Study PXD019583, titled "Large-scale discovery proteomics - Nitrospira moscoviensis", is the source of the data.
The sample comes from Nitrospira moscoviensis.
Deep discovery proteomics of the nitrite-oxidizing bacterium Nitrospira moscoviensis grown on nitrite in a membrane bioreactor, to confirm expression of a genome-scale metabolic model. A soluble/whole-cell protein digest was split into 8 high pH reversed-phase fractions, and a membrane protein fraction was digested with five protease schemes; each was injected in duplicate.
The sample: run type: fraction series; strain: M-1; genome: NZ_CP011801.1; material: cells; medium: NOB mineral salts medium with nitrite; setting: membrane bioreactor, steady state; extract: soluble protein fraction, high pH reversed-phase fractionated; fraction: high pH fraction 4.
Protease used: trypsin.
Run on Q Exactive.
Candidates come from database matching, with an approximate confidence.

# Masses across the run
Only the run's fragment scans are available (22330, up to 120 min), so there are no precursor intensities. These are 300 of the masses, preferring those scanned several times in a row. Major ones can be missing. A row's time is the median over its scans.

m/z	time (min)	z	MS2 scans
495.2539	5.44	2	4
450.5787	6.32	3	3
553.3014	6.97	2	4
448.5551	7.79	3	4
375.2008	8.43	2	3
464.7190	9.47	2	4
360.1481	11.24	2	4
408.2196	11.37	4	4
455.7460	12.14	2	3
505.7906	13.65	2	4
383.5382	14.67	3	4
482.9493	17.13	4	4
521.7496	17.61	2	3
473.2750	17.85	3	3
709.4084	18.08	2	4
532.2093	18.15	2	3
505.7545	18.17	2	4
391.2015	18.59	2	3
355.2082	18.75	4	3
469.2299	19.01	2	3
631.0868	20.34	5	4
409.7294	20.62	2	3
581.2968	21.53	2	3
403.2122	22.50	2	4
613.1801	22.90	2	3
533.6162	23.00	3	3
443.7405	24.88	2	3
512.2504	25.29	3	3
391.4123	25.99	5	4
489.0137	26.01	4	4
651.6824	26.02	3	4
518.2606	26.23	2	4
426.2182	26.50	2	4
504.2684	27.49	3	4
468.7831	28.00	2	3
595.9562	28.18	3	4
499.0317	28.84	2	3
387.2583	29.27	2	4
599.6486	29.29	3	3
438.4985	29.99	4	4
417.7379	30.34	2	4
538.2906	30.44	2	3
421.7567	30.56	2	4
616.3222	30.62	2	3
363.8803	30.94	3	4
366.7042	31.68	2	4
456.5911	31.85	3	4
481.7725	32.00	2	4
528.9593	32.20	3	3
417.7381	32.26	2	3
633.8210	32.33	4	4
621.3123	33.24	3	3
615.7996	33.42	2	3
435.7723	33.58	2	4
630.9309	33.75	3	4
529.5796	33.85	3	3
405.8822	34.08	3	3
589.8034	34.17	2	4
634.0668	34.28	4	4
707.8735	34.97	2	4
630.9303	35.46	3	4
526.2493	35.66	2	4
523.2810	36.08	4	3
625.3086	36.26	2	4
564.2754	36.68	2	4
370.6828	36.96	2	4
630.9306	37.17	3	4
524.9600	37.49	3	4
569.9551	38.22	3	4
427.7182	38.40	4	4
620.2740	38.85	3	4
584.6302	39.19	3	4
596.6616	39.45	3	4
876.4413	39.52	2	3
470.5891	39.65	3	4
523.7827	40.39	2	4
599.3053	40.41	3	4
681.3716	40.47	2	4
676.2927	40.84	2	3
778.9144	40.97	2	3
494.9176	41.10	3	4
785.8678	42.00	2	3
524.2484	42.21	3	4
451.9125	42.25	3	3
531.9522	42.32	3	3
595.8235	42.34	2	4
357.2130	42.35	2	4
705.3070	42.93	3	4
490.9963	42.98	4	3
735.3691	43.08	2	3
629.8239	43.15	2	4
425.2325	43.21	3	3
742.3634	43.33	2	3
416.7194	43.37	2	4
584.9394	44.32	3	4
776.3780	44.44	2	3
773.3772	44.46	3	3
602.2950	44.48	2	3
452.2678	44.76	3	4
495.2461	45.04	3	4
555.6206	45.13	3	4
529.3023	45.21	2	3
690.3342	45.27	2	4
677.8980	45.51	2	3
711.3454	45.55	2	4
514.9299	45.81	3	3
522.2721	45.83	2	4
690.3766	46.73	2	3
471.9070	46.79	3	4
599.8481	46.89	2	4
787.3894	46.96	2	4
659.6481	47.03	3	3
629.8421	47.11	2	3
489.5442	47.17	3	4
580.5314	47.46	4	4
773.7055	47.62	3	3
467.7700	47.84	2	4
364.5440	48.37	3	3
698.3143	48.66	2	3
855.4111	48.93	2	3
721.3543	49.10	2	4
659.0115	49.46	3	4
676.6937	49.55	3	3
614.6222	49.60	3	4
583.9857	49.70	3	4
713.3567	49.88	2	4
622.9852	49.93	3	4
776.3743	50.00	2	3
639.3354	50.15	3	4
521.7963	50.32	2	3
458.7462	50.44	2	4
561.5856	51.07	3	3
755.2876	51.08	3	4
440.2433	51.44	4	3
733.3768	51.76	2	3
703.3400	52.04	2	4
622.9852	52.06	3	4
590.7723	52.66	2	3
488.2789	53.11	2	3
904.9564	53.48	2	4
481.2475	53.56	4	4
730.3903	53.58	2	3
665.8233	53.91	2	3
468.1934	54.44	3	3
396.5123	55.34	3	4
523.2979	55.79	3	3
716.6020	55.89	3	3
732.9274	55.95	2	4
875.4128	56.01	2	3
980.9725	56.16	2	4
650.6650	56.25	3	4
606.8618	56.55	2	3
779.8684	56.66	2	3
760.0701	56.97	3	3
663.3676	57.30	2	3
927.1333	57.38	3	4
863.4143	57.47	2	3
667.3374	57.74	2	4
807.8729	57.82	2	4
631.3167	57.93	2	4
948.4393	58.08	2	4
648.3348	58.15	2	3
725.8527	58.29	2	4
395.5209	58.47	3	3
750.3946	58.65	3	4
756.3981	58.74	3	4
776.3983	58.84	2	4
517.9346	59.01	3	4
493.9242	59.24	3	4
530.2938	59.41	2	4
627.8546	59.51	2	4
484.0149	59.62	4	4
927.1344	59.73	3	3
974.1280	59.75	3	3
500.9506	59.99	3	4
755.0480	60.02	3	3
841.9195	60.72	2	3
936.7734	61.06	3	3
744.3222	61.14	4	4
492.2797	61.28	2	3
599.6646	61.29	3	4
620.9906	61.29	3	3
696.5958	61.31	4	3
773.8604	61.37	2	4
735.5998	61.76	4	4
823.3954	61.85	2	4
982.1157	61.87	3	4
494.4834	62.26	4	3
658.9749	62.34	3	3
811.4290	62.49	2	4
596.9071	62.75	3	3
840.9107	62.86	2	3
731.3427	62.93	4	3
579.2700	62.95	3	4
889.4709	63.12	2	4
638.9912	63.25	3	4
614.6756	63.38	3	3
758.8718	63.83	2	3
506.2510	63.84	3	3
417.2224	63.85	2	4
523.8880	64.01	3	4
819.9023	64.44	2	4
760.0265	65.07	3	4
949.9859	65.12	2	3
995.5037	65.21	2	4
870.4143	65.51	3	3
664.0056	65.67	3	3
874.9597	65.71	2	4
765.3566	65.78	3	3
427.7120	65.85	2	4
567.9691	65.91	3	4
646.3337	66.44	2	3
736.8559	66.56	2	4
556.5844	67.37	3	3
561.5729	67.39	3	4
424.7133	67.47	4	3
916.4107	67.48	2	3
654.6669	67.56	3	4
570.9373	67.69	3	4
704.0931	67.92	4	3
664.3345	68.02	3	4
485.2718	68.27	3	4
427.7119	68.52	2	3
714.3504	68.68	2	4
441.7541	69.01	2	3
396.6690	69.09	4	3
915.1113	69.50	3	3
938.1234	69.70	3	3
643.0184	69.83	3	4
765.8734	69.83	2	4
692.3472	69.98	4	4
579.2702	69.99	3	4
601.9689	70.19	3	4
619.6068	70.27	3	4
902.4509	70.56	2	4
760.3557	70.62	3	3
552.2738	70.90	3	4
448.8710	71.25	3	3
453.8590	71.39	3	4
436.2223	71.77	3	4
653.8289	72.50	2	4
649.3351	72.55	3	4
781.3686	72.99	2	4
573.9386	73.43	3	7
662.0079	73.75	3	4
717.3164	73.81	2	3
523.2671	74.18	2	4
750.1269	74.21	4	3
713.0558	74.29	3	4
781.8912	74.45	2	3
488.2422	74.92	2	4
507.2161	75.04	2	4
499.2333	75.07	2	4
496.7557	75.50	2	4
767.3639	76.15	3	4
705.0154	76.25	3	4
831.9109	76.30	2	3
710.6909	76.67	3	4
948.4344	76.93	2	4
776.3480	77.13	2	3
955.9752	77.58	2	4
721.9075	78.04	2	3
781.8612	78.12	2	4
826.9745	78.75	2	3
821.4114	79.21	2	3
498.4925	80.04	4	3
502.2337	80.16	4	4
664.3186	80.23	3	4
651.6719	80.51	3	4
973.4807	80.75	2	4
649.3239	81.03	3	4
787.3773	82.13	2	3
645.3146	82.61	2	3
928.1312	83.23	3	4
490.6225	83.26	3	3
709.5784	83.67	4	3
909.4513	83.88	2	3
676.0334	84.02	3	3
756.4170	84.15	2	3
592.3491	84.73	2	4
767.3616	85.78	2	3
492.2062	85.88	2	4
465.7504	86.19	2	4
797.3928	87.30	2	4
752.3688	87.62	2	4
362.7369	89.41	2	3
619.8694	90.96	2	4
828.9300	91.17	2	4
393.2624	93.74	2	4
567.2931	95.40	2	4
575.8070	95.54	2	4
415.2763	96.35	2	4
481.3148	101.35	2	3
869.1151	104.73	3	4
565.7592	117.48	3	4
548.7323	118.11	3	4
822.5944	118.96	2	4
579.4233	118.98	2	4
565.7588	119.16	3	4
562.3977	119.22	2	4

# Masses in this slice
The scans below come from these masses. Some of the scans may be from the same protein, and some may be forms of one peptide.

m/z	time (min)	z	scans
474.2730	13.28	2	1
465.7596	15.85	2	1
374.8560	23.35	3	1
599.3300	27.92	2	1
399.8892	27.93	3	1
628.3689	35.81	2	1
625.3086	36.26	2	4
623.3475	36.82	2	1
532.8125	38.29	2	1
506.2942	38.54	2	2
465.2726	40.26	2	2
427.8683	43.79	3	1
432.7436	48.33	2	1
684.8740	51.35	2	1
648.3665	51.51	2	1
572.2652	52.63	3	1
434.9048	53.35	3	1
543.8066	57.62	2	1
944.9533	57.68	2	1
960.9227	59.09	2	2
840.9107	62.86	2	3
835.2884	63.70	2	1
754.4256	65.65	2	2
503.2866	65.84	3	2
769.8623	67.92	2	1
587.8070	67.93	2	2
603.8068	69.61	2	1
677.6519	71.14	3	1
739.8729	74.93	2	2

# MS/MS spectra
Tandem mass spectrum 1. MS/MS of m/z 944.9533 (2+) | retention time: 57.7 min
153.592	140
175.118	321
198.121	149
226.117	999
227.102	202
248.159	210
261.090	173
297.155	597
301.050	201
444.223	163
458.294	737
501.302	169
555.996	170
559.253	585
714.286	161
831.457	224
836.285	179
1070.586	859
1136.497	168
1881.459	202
Identified fragments:
- y(2)+ +TK, 248.159
- y(4)+ +PL, 458.294
- y(8)+, 831.457
- y(11)+ +PAA, 1070.586
- b(2)+ +ME, 261.090
- internal PQA, 297.155
- internal PQAF, 444.223
- internal PQAFD, 559.253
Best candidate: MEPQAFDPAASSAQPLTK
How sure: highly likely
From: Putative amino acid permease YfnA (yfnA, A0A0K2G6Y7)

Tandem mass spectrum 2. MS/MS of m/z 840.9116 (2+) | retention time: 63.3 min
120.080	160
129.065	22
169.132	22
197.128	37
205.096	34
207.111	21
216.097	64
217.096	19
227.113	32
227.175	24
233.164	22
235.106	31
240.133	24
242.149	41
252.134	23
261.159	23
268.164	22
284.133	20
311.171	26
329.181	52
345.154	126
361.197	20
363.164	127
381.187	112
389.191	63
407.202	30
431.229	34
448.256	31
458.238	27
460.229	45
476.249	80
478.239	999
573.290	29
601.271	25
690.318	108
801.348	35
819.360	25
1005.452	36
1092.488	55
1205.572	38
Identified fragments:
- y(2)+ +HA, 227.113
- y(3)+ +G, 284.133
- y(4)+ +P, 381.187
- y(5)+ +P, 478.239
- y(7)+ +PD, 690.318
- y(8)+ +E, 819.360
- y(10)+ +SV, 1005.452
- y(11)+ +S, 1092.488
- y(12)+ +L, 1205.572
- b(2)+ +FS, 235.106
- b(3)+ +Q, 363.164
- b(4)+ +I, 476.249
- y(8)-H2O+, 801.348
- b(2)-H2O+, 217.096
- b(3)-H2O+, 345.154
- b(4)-H2O+, 458.238
- a(2)+, 207.111
- a(4)+, 448.256
- internal SQ, 216.097
- internal IL, 227.175
- internal QI, 242.149
- internal PPG, 252.134
- internal SQI-H2O, 311.171
- internal SQI, 329.181
- internal PPGH, 389.191
- internal PDPPGH, 601.271
- immonium F, 120.080
Best candidate: FSQILSSVEPDPPGHA
How sure: almost certain
From: Uncharacterized protein (NITMOv2_0040, A0A0K2G6L0)

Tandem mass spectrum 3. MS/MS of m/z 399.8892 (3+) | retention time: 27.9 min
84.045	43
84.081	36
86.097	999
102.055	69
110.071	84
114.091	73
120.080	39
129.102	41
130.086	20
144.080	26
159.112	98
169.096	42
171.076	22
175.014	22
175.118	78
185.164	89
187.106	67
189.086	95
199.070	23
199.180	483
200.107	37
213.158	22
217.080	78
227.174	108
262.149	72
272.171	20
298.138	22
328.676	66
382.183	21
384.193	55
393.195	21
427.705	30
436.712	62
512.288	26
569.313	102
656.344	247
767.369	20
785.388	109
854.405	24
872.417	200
Identified fragments:
- y(1)+ +R, 175.118
- y(2)+ +S, 262.149
- y(3)++ +H, 200.107
- y(4)+ +I, 512.288
- y(5)+ +G, 569.313
- y(6)+ +S, 656.344
- y(6)++, 328.676
- y(7)+ +E, 785.388
- y(7)++, 393.195
- y(8)+ +S, 872.417
- y(8)++, 436.712
- b(2)+ +LI, 227.174
- y(3)-NH3+, 382.183
- y(7)-H2O+, 767.369
- y(7)-H2O++, 384.193
- y(8)-H2O+, 854.405
- y(8)-H2O++, 427.705
- a(2)+, 199.180
- internal VS-CO, 159.112
- internal VS-H2O, 169.096
- internal IV-CO, 185.164
- internal VS, 187.106
- internal SE-CO, 189.086
- internal SE-H2O, 199.070
- internal IV, 213.158
- internal SE, 217.080
- immonium E-H2O, 84.045
- immonium L/I, 86.097
- immonium E, 102.055
- immonium H, 110.071
Best candidate: LIVSESGIHSR
How sure: almost certain
From: Indole-3-glycerol phosphate synthase (trpC, A0A0K2GCM6)

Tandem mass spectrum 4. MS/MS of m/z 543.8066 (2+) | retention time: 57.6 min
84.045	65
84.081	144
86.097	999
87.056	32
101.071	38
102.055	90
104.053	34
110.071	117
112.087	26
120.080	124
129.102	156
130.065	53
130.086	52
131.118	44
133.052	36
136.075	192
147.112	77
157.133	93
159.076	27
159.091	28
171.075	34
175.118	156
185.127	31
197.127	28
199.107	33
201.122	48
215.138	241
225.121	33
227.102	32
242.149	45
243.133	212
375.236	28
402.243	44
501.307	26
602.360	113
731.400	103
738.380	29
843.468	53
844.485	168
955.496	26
Identified fragments:
- y(1)+ +R, 175.118
- y(3)+ +LN, 402.243
- y(4)+ +V, 501.307
- y(5)+ +T, 602.360
- y(6)+ +E, 731.400
- y(7)+ +L, 844.485
- b(2)+ +LE, 243.133
- b(2)-H2O+, 225.121
- a(2)+, 215.138
- internal TV, 201.122
- immonium E-H2O, 84.045
- immonium L/I, 86.097
- immonium N, 87.056
- immonium E, 102.055
- immonium R-NH3, 112.087
Best candidate: LELETVLNR
How sure: almost certain
From: Uncharacterized protein (NITMOv2_3530, A0A0K2GH43)

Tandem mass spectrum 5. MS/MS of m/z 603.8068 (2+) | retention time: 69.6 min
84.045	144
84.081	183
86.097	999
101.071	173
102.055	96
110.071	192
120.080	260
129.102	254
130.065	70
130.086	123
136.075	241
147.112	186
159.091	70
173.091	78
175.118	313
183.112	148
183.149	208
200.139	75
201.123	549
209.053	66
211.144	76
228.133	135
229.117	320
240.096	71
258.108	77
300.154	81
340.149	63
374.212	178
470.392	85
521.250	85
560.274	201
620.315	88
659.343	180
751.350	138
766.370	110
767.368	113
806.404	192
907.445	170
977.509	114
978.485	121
Identified fragments:
- y(1)+ +R, 175.118
- y(3)+ +AQ, 374.212
- y(5)+ +AD, 560.274
- y(6)+ +V, 659.343
- y(7)+ +F, 806.404
- y(8)+ +T, 907.445
- y(9)+ +A, 978.485
- b(2)+ +DL, 229.117
- b(3)+ +A, 300.154
- a(2)+, 201.123
- internal AT, 173.091
- internal ADA, 258.108
- immonium Q-NH3, 84.045
- immonium L/I, 86.097
- immonium Q, 101.071
- immonium F, 120.080
Best candidate: DLATFVADAQR
How sure: almost certain
From: Cation efflux system protein CzcA (czcA, A0A0K2GED4)

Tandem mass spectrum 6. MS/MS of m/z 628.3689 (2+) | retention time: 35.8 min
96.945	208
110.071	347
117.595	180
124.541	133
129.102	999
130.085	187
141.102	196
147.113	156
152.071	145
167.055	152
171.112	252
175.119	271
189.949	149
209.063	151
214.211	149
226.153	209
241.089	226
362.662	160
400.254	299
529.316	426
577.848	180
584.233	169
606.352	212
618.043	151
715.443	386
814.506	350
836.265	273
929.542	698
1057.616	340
Identified fragments:
- y(1)+ +R, 175.119
- y(6)+, 715.443
- y(7)+ +V, 814.506
- y(8)+ +D, 929.542
- y(9)+ +K, 1057.616
- y(9)++, 529.316
- y(10)++ +P, 577.848
- a(2)+, 171.112
Best candidate: TPKDVQVILSR
How sure: almost certain
From: Transcription termination/antitermination protein NusA (nusA, A0A0K2GIS2)

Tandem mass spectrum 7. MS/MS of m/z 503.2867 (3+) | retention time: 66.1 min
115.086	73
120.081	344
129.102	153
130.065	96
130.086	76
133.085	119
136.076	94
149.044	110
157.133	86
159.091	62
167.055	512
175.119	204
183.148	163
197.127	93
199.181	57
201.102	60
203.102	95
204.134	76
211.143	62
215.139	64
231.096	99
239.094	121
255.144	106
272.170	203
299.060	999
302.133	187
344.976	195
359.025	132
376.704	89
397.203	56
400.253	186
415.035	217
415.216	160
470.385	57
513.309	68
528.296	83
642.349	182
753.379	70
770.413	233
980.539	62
Identified fragments:
- y(1)+ +R, 175.119
- y(2)+ +P, 272.170
- y(4)+ +QI, 513.309
- y(5)+ +E, 642.349
- y(6)+ +Q, 770.413
- y(8)+ +PI, 980.539
- b(2)+ +TE, 231.096
- b(3)+ +A, 302.133
- b(4)+ +I, 415.216
- b(5)+ +L, 528.296
- y(2)-NH3+, 255.144
- y(6)-NH3+, 753.379
- y(6)-H2O++, 376.704
- b(4)-H2O+, 397.203
- a(2)+, 203.102
Best candidate: TEAILPIQEQIPR
How sure: almost certain
From: Transcription termination/antitermination protein NusA (nusA, A0A0K2GIS2)

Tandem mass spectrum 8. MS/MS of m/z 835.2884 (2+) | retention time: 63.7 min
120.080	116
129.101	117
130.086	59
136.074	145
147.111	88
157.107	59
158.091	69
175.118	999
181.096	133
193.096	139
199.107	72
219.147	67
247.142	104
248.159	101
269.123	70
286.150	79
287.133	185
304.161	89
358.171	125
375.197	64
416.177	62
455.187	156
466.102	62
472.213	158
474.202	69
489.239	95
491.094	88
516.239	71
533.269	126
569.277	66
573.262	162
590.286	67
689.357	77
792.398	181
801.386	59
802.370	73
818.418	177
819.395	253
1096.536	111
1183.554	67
Identified fragments: nothing assigned
Best candidate: not identified

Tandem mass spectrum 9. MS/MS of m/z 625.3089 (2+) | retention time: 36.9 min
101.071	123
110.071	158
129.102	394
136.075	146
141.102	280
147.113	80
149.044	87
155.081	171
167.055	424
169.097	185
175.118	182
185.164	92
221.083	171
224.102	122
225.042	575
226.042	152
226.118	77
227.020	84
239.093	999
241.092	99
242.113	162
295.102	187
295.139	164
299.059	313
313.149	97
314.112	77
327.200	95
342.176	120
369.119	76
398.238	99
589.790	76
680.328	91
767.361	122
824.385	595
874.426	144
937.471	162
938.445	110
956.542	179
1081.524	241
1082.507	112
Identified fragments:
- y(1)+ +R, 175.118
- y(6)+, 680.328
- y(7)+ +S, 767.361
- y(8)+ +G, 824.385
- y(9)+ +I, 937.471
- y(11)+ +GS, 1081.524
- y(12)++ +P, 589.790
- b(2)+ +AP, 169.097
- b(3)+ +G, 226.118
- b(4)+ +S, 313.149
- y(3)-NH3+, 342.176
- b(4)-H2O+, 295.139
- a(2)+, 141.102
- internal PGS-H2O, 224.102
- internal PGS, 242.113
Best candidate: APGSIGSSSFPSR
How sure: almost certain
From: Large ribosomal subunit protein uL3 (rplC, A0A0K2G9U3)

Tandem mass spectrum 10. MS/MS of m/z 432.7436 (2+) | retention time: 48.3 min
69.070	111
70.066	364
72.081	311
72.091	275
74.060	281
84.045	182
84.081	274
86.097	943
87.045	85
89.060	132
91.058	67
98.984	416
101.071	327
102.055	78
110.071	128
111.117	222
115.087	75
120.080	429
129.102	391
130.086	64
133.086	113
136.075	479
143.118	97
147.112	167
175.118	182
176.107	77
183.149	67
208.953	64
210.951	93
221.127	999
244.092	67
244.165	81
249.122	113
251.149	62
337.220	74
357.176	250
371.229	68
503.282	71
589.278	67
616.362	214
Identified fragments:
- y(1)+ +K, 147.112
- y(4)+ +DQI, 503.282
- y(5)+ +L, 616.362
- b(2)+ +TF, 249.122
- y(1)-H2O+, 129.102
- y(1)-NH3+, 130.086
- y(3)-NH3+, 371.229
- a(1)+, 74.060
- a(2)+, 221.127
- internal LDQ, 357.176
- immonium Q-NH3, 84.045
- immonium K-NH3, 84.081
- immonium L/I, 86.097
- immonium Q, 101.071
- immonium F, 120.080
Best candidate: TFLDQIK
How sure: highly likely
From: Uncharacterized protein (NITMOv2_3383, A0A0K2GFN5)

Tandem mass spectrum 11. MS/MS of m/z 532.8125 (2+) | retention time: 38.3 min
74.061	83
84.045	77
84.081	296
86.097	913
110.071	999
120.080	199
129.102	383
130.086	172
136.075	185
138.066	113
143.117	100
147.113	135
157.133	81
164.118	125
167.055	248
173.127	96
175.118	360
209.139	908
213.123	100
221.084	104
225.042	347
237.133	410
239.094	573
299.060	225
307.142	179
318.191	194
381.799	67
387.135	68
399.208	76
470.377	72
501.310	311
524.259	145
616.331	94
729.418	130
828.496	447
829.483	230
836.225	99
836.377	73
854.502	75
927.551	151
Identified fragments:
- y(1)+ +R, 175.118
- y(4)+ +VNL, 501.310
- y(5)+ +D, 616.331
- y(6)+ +L, 729.418
- y(7)+ +V, 828.496
- y(8)+ +V, 927.551
- b(2)+ +HV, 237.133
- b(3)-H2O+, 318.191
- a(2)+, 209.139
- immonium L/I, 86.097
- immonium H, 110.071
Best candidate: HVVLDVNLR
How sure: almost certain
From: 7-cyano-7-deazaguanine synthase (queC, A0A0K2G9F9)

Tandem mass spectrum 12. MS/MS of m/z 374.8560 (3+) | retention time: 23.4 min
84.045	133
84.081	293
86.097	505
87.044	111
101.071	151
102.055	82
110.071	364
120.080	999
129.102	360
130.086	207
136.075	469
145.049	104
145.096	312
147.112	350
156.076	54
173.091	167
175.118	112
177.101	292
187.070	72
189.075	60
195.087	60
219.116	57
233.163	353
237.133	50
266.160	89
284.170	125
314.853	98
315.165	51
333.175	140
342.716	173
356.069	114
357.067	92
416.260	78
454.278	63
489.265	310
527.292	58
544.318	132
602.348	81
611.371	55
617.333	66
Identified fragments:
- y(1)+ +K, 147.112
- y(2)+ +H, 284.170
- y(4)+ +AV, 454.278
- y(5)+ +Y, 617.333
- b(2)+ +TA, 173.091
- y(1)-H2O+, 129.102
- y(1)-NH3+, 130.086
- y(2)-H2O+, 266.160
- a(2)+, 145.096
- internal EG, 187.070
- internal VH, 237.133
- immonium E-H2O, 84.045
- immonium K-NH3, 84.081
- immonium E, 102.055
- immonium H, 110.071
- immonium F, 120.080
- immonium Y, 136.075
Best candidate: TAEGFYAVHK
How sure: almost certain
From: Nucleoside diphosphate kinase (ndk, A0A0K2GCA5)

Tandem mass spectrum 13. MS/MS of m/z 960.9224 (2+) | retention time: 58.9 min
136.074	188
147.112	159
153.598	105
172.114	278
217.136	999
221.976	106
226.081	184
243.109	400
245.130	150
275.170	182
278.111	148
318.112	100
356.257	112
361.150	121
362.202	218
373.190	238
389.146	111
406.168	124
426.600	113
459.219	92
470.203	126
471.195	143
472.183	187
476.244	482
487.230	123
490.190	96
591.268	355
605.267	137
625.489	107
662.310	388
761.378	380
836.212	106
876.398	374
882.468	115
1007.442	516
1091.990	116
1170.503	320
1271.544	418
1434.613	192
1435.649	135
Identified fragments:
- y(1)+ +K, 147.112
- y(3)+ +GA, 275.170
- y(4)+ +S, 362.202
- y(5)+ +N, 476.244
- y(6)+ +D, 591.268
- y(7)+ +A, 662.310
- y(8)+ +V, 761.378
- y(9)+ +D, 876.398
- y(10)+ +M, 1007.442
- y(11)+ +Y, 1170.503
- y(12)+ +T, 1271.544
- y(13)+ +Y, 1434.613
- b(2)+ +MI, 245.130
- b(3)+ +Q, 373.190
- b(4)+ +N, 487.230
- y(5)-NH3+, 459.219
- b(4)-NH3+, 470.203
- a(2)+, 217.136
- internal QN, 243.109
- internal NY, 278.111
- internal QNY, 406.168
- immonium Y, 136.074
Best candidate: MIQNYTYMDVADNSGAK
How sure: almost certain
From: Large ribosomal subunit protein uL14 (rplN, A0A0K2G9V3)

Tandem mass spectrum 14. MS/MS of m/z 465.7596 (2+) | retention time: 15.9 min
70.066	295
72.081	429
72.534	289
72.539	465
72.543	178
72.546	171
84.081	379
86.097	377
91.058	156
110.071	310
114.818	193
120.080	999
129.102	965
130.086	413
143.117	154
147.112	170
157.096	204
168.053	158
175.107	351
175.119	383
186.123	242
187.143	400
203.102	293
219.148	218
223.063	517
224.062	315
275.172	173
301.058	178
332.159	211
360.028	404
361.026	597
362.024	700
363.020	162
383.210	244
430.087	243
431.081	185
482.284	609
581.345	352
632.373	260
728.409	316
Identified fragments:
- y(1)+ +R, 175.119
- y(3)+ +AH, 383.210
- y(4)+ +V, 482.284
- y(5)+ +V, 581.345
- y(6)+ +F, 728.409
- b(2)+ +TT, 203.102
- b(3)-H2O+, 332.159
- a(2)+, 175.107
- immonium V, 72.081
- immonium H, 110.071
- immonium F, 120.080
Best candidate: TTFVVAHR
How sure: almost certain
From: Lipid A export ATP-binding/permease protein MsbA (msbA, A0A0K2GHZ7)

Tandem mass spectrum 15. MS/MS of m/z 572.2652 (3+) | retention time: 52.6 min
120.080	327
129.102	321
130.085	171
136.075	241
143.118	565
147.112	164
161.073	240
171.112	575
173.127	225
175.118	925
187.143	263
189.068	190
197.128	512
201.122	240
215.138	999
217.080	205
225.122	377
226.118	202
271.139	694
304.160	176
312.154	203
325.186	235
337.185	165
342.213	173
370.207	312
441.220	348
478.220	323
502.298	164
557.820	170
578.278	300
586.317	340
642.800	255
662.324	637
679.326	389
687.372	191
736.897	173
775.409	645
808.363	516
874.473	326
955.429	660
Identified fragments:
- y(1)+ +R, 175.118
- y(2)+ +E, 304.160
- y(3)+ +H, 441.220
- y(4)+ +H, 578.278
- y(5)+ +T, 679.326
- y(6)+ +E, 808.363
- y(7)+ +F, 955.429
- y(7)++, 478.220
- y(10)++ +DTL, 642.800
- b(2)-H2O+, 225.122
- a(2)+, 215.138
- immonium F, 120.080
Best candidate: ELGMDTLFETHHER
How sure: almost certain
From: Indole-3-glycerol phosphate synthase (trpC, A0A0K2GCM6)

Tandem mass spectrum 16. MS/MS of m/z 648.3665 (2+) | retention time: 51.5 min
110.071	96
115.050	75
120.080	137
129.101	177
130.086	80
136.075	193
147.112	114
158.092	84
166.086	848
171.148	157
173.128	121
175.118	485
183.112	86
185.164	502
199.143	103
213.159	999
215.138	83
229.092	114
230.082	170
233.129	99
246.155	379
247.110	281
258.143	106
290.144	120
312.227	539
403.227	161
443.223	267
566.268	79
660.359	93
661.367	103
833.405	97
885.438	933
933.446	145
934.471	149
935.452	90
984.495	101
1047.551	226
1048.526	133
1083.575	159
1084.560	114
Identified fragments:
- y(1)+ +R, 175.118
- y(3)+ +VE, 403.227
- y(8)+, 885.438
- y(8)++, 443.223
- y(10)+ +VV, 1083.575
- b(2)+ +IV, 213.159
- b(3)+ +V, 312.227
- y(1)-NH3+, 158.092
- a(2)+, 185.164
- internal VV-CO, 171.148
- internal VV, 199.143
Best candidate: IVVVPNGVDVER
How sure: highly likely
From: Glycosyl transferase, group 1 (NITMOv2_3379, A0A0K2GFP0)

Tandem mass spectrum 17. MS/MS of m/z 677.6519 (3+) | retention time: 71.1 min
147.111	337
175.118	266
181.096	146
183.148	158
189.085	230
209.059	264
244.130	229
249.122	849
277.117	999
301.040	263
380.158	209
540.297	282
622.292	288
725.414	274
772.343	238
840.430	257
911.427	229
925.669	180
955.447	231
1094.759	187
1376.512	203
Identified fragments:
- y(1)+ +R, 175.118
- y(4)+ +AFF, 540.297
- y(6)+ +GK, 725.414
- y(7)+ +D, 840.430
- y(8)+ +D, 955.447
- b(2)+ +FE, 277.117
- b(7)-NH3+, 772.343
- a(2)+, 249.122
Best candidate: FEVLGQDGETDDGKAFFR
How sure: highly likely
From: SHOCT domain-containing protein (NITMOv2_0796, A0A0K2G8D0)

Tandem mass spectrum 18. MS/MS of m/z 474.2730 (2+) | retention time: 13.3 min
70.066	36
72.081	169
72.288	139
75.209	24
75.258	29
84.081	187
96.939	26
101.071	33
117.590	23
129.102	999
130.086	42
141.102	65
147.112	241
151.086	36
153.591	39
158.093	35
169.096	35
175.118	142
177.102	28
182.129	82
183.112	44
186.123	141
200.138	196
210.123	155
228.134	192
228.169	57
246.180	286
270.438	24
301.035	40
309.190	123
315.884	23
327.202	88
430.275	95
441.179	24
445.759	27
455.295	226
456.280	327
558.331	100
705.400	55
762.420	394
Identified fragments:
- y(1)+ +R, 175.118
- y(4)+ +GVV, 430.275
- y(5)+ +Q, 558.331
- y(6)+ +F, 705.400
- y(7)+ +G, 762.420
- y(8)++ +K, 445.759
- b(2)+ +GK, 186.123
- y(1)-NH3+, 158.093
- b(2)-NH3+, 169.096
- immonium V, 72.081
- immonium K-NH3, 84.081
- immonium Q, 101.071
Best candidate: GKGFQGVVR
How sure: almost certain
From: Large ribosomal subunit protein uL3 (rplC, A0A0K2G9U3)

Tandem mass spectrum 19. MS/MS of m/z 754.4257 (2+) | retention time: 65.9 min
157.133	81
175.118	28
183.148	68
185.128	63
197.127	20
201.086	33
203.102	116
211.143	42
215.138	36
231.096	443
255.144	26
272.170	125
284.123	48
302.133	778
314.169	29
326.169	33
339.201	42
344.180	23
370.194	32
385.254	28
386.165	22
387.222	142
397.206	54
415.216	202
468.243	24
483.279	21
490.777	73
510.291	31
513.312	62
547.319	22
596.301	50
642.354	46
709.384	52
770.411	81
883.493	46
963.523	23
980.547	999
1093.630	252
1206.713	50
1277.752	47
The same neutral mass as scan 7, in a different charge state and at about the same time. Shared peaks include that scan's b(3)+, b(4)+, y(1)+, y(2)+, y(4)+, y(5)+, y(6)+ and y(8)+.
Identified fragments:
- y(1)+ +R, 175.118
- y(2)+ +P, 272.170
- y(3)+ +I, 385.254
- y(4)+ +Q, 513.312
- y(5)+ +E, 642.354
- y(6)+ +Q, 770.411
- y(7)+ +I, 883.493
- y(8)+ +P, 980.547
- y(8)++, 490.777
- y(9)+ +L, 1093.630
- y(9)++, 547.319
- y(10)+ +I, 1206.713
- y(11)+ +A, 1277.752
- b(2)+ +TE, 231.096
- b(3)+ +A, 302.133
- b(4)+ +I, 415.216
- y(2)-NH3+, 255.144
- y(8)-NH3+, 963.523
- b(3)-H2O+, 284.123
- b(4)-H2O+, 397.206
- b(5)-H2O+, 510.291
- a(2)+, 203.102
- a(4)+, 387.222
- internal AI-CO, 157.133
- internal LP-CO, 183.148
- internal AI, 185.128
- internal EA, 201.086
- internal LP, 211.143
- internal EAI, 314.169
- internal PIQ, 339.201
- internal QEQ, 386.165
- internal PIQE, 468.243
- internal PIQEQ, 596.301
- internal PIQEQI, 709.384
Best candidate: TEAILPIQEQIPR
How sure: almost certain
From: Transcription termination/antitermination protein NusA (nusA, A0A0K2GIS2)

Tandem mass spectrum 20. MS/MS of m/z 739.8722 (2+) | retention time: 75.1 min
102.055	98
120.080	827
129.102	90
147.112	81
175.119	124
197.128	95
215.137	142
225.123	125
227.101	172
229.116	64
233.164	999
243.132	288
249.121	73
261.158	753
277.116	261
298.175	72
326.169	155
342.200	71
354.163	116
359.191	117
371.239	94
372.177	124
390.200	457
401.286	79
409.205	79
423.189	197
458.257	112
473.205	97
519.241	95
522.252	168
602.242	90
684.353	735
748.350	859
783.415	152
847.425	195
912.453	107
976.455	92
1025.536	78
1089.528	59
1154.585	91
Identified fragments:
- y(1)+ +K, 147.112
- y(3)+ +M(ox)E, 423.189
- y(4)+ +V, 522.252
- y(6)+ +PE, 748.350
- y(7)+ +V, 847.425
- y(8)+ +E, 976.455
- y(9)+ +L, 1089.528
- b(2)+ +LF, 261.158
- b(3)+ +E, 390.200
- y(1)-H2O+, 129.102
- y(3)-CH4SO+, 359.191
- y(4)-CH4SO+, 458.257
- y(6)-CH4SO+, 684.353
- y(7)-CH4SO+, 783.415
- y(10)-CH4SO+, 1154.585
- a(2)+, 233.164
- internal VP, 197.128
- internal EL-CO, 215.137
- internal EL-H2O, 225.123
- internal PE, 227.101
- internal EV, 229.116
- internal EL, 243.132
- internal FE-CO, 249.121
- internal FE, 277.116
- internal EVP, 326.169
- internal LEV, 342.200
- internal ELE-H2O, 354.163
- internal ELE, 372.177
- internal PEVM(ox), 473.205
- internal FELE, 519.241
- internal PEVM(ox)E, 602.242
- immonium E, 102.055
- immonium F, 120.080
Best candidate: LFELEVPEVM(ox)EK
How sure: almost certain
From: Transcription termination/antitermination protein NusA (nusA, A0A0K2GIS2)

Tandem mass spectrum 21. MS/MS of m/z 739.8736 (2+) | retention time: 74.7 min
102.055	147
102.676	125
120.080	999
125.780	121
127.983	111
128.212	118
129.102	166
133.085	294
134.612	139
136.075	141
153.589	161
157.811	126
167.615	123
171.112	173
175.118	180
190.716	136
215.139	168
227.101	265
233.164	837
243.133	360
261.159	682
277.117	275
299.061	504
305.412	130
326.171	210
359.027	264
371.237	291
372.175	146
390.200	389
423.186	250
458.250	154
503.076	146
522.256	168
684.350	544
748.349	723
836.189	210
The same precursor as scan 20 and at about the same time. Shared peaks include scan 20's b(2)+, b(3)+, y(3)+, y(4)+ and y(6)+.
Identified fragments:
- y(3)+ +M(ox)EK, 423.186
- y(4)+ +V, 522.256
- y(6)+ +PE, 748.349
- b(2)+ +LF, 261.159
- b(3)+ +E, 390.200
- y(1)-H2O+, 129.102
- y(6)-CH4SO+, 684.350
- a(2)+, 233.164
- internal EL-CO, 215.139
- internal PE, 227.101
- internal EL, 243.133
- internal FE, 277.117
- internal EVP, 326.171
- internal ELE, 372.175
- immonium E, 102.055
- immonium F, 120.080
Best candidate: LFELEVPEVM(ox)EK
How sure: highly likely
From: Transcription termination/antitermination protein NusA (nusA, A0A0K2GIS2)

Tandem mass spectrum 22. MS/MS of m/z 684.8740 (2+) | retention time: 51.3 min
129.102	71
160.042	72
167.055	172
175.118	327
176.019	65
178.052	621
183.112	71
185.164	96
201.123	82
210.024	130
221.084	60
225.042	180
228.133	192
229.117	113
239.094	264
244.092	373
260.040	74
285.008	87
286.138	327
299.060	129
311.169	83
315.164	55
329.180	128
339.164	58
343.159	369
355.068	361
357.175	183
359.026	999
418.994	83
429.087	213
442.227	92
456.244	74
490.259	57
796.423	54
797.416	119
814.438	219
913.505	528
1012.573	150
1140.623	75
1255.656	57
Identified fragments:
- y(1)+ +R, 175.118
- y(4)+ +SLD, 490.259
- y(7)+ +QPV, 814.438
- y(8)+ +V, 913.505
- y(9)+ +V, 1012.573
- y(11)+ +GA, 1140.623
- y(12)+ +D, 1255.656
- b(2)+ +ID, 229.117
- b(3)+ +G, 286.138
- b(4)+ +A, 357.175
- b(5)+ +V, 456.244
- y(7)-H2O+, 796.423
- y(7)-NH3+, 797.416
- b(4)-H2O+, 339.164
- a(2)+, 201.123
- a(4)+, 329.180
- internal GAV, 228.133
- internal DGA, 244.092
- internal DGAV, 343.159
Best candidate: IDGAVVQPVSLDR
How sure: almost certain
From: 2-dehydropantoate 2-reductase (NITMOv2_2466, A0A0K2GDD7)

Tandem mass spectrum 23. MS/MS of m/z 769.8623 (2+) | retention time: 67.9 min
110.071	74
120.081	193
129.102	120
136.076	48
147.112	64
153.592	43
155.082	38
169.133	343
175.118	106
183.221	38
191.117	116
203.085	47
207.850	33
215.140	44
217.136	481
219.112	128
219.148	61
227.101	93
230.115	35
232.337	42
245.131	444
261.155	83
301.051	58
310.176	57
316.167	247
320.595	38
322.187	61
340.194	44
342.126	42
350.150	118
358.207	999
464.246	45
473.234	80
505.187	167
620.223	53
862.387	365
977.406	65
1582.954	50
Identified fragments:
- y(1)+ +K, 147.112
- y(3)+ +GG, 261.155
- y(4)+ +P, 358.207
- y(5)+ +D, 473.234
- y(8)+ +PEY, 862.387
- b(2)+ +IM, 245.131
- b(3)+ +A, 316.167
- y(1)-H2O+, 129.102
- y(4)-H2O+, 340.194
- a(2)+, 217.136
- internal PG, 155.082
- internal AF-CO, 191.117
- internal MA, 203.085
- internal AF, 219.112
- internal PE, 227.101
- internal DPE, 342.126
- internal MAF, 350.150
- internal DPEY, 505.187
- immonium F, 120.081
- immonium Y, 136.076
Best candidate: IMAFVDPEYDPGGK
How sure: almost certain
From: Peptidoglycan glycosyltransferase RodA (mrdB, A0A0K2G9N1)

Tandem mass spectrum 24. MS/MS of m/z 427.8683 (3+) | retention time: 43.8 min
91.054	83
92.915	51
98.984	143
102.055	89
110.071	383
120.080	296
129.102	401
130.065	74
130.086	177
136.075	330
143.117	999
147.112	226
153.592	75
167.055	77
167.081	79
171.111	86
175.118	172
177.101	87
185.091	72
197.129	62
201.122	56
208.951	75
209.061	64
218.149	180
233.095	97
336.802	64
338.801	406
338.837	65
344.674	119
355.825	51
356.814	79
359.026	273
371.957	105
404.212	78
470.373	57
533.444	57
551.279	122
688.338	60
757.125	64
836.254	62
Identified fragments:
- y(1)+ +K, 147.112
- y(2)+ +A, 218.149
- y(4)+ +GE, 404.212
- y(5)+ +F, 551.279
- y(6)+ +H, 688.338
- y(6)++, 344.674
- b(2)+ +GI, 171.111
- y(1)-H2O+, 129.102
- y(1)-NH3+, 130.086
- y(2)-NH3+, 201.122
- a(2)+, 143.117
- immonium E, 102.055
- immonium H, 110.071
- immonium F, 120.080
- immonium Y, 136.075
Best candidate: GIEMYHFGEAK
How sure: almost certain
From: N-acetylmuramoyl-L-alanine amidase (NITMOv2_3464, A0A0K2GFY4)

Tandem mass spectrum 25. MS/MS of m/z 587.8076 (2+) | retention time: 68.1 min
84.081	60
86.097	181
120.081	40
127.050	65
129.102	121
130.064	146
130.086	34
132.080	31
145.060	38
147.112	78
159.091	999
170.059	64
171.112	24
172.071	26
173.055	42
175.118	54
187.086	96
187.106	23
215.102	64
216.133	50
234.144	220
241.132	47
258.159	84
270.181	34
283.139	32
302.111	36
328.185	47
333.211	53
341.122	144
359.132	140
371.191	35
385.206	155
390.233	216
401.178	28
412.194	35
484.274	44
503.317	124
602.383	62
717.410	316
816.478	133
Identified fragments:
- y(1)+ +K, 147.112
- y(2)+ +S, 234.144
- y(3)+ +V, 333.211
- y(4)+ +G, 390.233
- y(5)+ +I, 503.317
- y(6)+ +V, 602.383
- y(7)+ +D, 717.410
- y(8)+ +V, 816.478
- b(2)+ +GD, 173.055
- b(3)+ +W, 359.132
- y(1)-H2O+, 129.102
- y(1)-NH3+, 130.086
- y(2)-H2O+, 216.133
- b(3)-H2O+, 341.122
- a(2)+, 145.060
- internal IG, 171.112
- internal VS, 187.106
- internal VD, 215.102
- internal VIG, 270.181
- internal DW, 302.111
- internal DVI, 328.185
- internal DVIG, 385.206
- internal DWV, 401.178
- immonium K-NH3, 84.081
- immonium L/I, 86.097
- immonium W, 159.091
Best candidate: GDWVDVIGVSK
How sure: almost certain
From: Large ribosomal subunit protein uL3 (rplC, A0A0K2G9U3)

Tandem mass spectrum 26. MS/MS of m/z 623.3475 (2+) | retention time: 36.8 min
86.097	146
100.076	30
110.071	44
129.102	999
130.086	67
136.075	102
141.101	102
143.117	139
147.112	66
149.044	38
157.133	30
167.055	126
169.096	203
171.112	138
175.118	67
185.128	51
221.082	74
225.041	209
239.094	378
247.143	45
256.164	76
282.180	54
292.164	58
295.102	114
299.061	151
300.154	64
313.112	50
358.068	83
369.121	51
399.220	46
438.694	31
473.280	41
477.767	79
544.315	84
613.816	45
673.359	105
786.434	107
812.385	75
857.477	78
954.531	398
Identified fragments:
- y(1)+ +R, 175.118
- y(4)+ +ALN, 473.280
- y(5)+ +A, 544.315
- y(6)+ +E, 673.359
- y(7)+ +I, 786.434
- y(8)+ +A, 857.477
- y(9)+ +P, 954.531
- y(9)++, 477.767
- b(2)+ +YK, 292.164
- internal AAL, 256.164
- internal PAI, 282.180
- immonium L/I, 86.097
- immonium Y, 136.075
Best candidate: YKPAIEAALNR
How sure: almost certain
From: AsmA domain-containing protein (NITMOv2_0201, A0A0K2G6P0)

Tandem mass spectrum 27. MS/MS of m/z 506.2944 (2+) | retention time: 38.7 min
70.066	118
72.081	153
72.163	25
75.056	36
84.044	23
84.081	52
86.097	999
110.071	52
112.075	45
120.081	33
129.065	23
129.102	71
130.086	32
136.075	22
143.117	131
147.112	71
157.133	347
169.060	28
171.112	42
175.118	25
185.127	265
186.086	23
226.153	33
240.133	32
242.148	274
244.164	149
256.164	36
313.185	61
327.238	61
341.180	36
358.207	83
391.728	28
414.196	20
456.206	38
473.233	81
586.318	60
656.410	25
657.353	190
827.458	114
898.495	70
Identified fragments:
- y(1)+ +K, 147.112
- y(2)+ +P, 244.164
- y(3)+ +N, 358.207
- y(4)+ +D, 473.233
- y(5)+ +I, 586.318
- y(6)+ +A, 657.353
- y(8)+ +GI, 827.458
- y(9)+ +A, 898.495
- b(2)+ +IA, 185.127
- b(3)+ +G, 242.148
- y(1)-H2O+, 129.102
- y(1)-NH3+, 130.086
- y(2)-H2O+, 226.153
- y(3)-NH3+, 341.180
- y(4)-NH3+, 456.206
- a(2)+, 157.133
- internal AG, 129.065
- internal GI-CO, 143.117
- internal GI, 171.112
- internal AGIA, 313.185
- internal AIDN, 414.196
- immonium P, 70.066
- immonium K-NH3, 84.081
- immonium L/I, 86.097
Best candidate: IAGIAIDNPK
How sure: almost certain
From: AsmA domain-containing protein (NITMOv2_0201, A0A0K2G6P0)

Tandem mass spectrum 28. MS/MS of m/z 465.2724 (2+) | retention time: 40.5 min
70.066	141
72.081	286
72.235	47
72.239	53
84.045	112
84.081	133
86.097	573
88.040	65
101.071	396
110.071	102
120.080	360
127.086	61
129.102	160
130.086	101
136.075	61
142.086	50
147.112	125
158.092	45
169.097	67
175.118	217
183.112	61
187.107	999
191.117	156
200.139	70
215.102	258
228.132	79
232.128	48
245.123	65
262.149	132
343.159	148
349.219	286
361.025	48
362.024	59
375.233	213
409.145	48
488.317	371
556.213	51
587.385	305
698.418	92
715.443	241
Against scan 6, this peptide measures about 326.19 Da lighter. The peaks in common include that scan's y(1)+ and y(6)+. Shifted by that mass: scan 6's y(7)+ to 488.317 (y(4)+ here).
Identified fragments:
- y(1)+ +R, 175.118
- y(2)+ +S, 262.149
- y(3)+ +L, 375.233
- y(4)+ +I, 488.317
- y(5)+ +V, 587.385
- y(6)+ +Q, 715.443
- b(2)+ +DV, 215.102
- b(3)+ +Q, 343.159
- y(1)-NH3+, 158.092
- y(2)-NH3+, 245.123
- y(6)-NH3+, 698.418
- y(6)-H2O++, 349.219
- a(1)+, 88.040
- a(2)+, 187.107
- internal VQ-CO, 200.139
- internal VQ, 228.132
- immonium V, 72.081
- immonium Q-NH3, 84.045
- immonium L/I, 86.097
- immonium Q, 101.071
Best candidate: DVQVILSR
How sure: almost certain
From: Transcription termination/antitermination protein NusA (nusA, A0A0K2GIS2)

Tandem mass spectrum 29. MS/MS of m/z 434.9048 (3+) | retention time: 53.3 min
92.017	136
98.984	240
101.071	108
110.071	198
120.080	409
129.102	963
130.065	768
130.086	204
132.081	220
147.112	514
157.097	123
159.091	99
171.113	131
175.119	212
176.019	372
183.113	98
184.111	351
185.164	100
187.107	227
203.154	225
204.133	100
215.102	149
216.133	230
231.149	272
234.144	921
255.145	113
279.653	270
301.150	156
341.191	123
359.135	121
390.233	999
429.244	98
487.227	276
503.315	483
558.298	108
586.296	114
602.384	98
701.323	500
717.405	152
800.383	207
Against scan 25, this peptide measures about 128.09 Da heavier. The peaks in common include that scan's y(1)+, y(2)+, y(4)+, y(5)+, y(6)+ and y(7)+. Moved by the same mass: that scan's b(2)+ to 301.150 (b(3)+ here), b(3)+ to 487.227 (b(4)+ here).
Identified fragments:
- y(1)+ +K, 147.112
- y(2)+ +S, 234.144
- y(4)+ +GV, 390.233
- y(5)+ +I, 503.315
- y(6)+ +V, 602.384
- y(7)+ +D, 717.405
- b(3)+ +KGD, 301.150
- b(4)+ +W, 487.227
- b(5)+ +V, 586.296
- b(6)+ +D, 701.323
- b(7)+ +V, 800.383
- y(1)-H2O+, 129.102
- y(1)-NH3+, 130.086
- y(2)-H2O+, 216.133
- y(4)-NH3++, 187.107
- a(5)+, 558.298
- internal GV, 157.097
- internal IG, 171.113
- internal VD, 215.102
- internal GDW, 359.135
- immonium W, 159.091
Best candidate: KGDWVDVIGVSK
How sure: almost certain
From: Large ribosomal subunit protein uL3 (rplC, A0A0K2G9U3)

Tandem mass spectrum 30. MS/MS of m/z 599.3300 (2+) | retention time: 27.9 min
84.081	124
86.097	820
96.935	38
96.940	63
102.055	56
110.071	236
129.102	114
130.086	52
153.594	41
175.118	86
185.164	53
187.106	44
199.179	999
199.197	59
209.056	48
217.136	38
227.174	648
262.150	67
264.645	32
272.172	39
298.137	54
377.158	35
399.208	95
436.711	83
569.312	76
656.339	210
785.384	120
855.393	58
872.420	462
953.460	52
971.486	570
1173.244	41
The same neutral mass as scan 3, in a different charge state and at about the same time. The peaks in common include that scan's b(2)+, y(1)+, y(2)+, y(5)+, y(6)+, y(7)+, y(8)+ and y(8)++.
Identified fragments:
- y(1)+ +R, 175.118
- y(2)+ +S, 262.150
- y(3)+ +H, 399.208
- y(5)+ +GI, 569.312
- y(6)+ +S, 656.339
- y(7)+ +E, 785.384
- y(8)+ +S, 872.420
- y(8)++, 436.711
- y(9)+ +V, 971.486
- b(2)+ +LI, 227.174
- y(8)-NH3+, 855.393
- a(2)+, 199.179
- internal VS, 187.106
- immonium L/I, 86.097
- immonium E, 102.055
- immonium H, 110.071
Best candidate: LIVSESGIHSR
How sure: almost certain
From: Indole-3-glycerol phosphate synthase (trpC, A0A0K2GCM6)

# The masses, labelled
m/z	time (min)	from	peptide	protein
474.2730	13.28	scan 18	GKGFQGVVR	rplC
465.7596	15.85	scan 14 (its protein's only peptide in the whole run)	TTFVVAHR	msbA (rests on one peptide)
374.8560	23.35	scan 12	TAEGFYAVHK	ndk
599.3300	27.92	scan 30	LIVSESGIHSR	trpC
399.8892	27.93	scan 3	LIVSESGIHSR	trpC
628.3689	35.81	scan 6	TPKDVQVILSR	nusA
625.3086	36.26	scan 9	APGSIGSSSFPSR	rplC
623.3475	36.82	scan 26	YKPAIEAALNR	AsmA domain-containing protein (A0A0K2G6P0)
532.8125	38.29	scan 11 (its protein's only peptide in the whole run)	HVVLDVNLR	queC (rests on one peptide)
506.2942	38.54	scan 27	IAGIAIDNPK	AsmA domain-containing protein (A0A0K2G6P0)
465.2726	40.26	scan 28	DVQVILSR	nusA
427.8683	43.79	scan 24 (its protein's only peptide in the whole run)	GIEMYHFGEAK	N-acetylmuramoyl-L-alanine amidase (A0A0K2GFY4) (rests on one peptide)
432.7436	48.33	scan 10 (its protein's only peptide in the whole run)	TFLDQIK	Uncharacterized protein (A0A0K2GFN5) (rests on one peptide)
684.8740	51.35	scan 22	IDGAVVQPVSLDR	2-dehydropantoate 2-reductase (A0A0K2GDD7)
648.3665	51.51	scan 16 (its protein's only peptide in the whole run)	IVVVPNGVDVER	Glycosyl transferase, group 1 (A0A0K2GFP0) (rests on one peptide)
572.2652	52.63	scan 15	ELGMDTLFETHHER	trpC
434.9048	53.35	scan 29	KGDWVDVIGVSK	rplC
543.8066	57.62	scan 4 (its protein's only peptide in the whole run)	LELETVLNR	Uncharacterized protein (A0A0K2GH43) (rests on one peptide)
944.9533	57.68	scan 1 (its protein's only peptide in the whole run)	MEPQAFDPAASSAQPLTK	yfnA (rests on one peptide)
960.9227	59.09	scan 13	MIQNYTYMDVADNSGAK	rplN
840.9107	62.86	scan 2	FSQILSSVEPDPPGHA	Uncharacterized protein (A0A0K2G6L0)
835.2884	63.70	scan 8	not assigned	-
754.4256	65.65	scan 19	TEAILPIQEQIPR	nusA
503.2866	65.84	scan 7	TEAILPIQEQIPR	nusA
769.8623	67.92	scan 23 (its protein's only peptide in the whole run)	IMAFVDPEYDPGGK	mrdB (rests on one peptide)
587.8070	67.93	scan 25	GDWVDVIGVSK	rplC
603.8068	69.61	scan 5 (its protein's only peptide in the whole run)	DLATFVADAQR	czcA (rests on one peptide)
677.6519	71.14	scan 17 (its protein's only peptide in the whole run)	FEVLGQDGETDDGKAFFR	SHOCT domain-containing protein (A0A0K2G8D0) (rests on one peptide)
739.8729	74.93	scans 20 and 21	LFELEVPEVM(ox)EK	nusA

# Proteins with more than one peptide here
- Scans 3, 15 and 30: 2 peptides of Indole-3-glycerol phosphate synthase (trpC, A0A0K2GCM6). These scans cover residues 164-177 and 221-231 of its 277 residues.
- Scans 6, 7, 19, 20, 21 and 28: 4 peptides of Transcription termination/antitermination protein NusA (nusA, A0A0K2GIS2). These scans cover residues 157-169, 188-198 and 207-218 of its 389 residues.
- Scans 9, 18, 25 and 29: 4 peptides of Large ribosomal subunit protein uL3 (rplC, A0A0K2G9U3). These scans cover residues 101-121 and 139-151 of its 206 residues.
- Scans 26 and 27: 2 peptides of AsmA domain-containing protein (NITMOv2_0201, A0A0K2G6P0). These scans cover residues 34-44 and 399-408 of its 549 residues.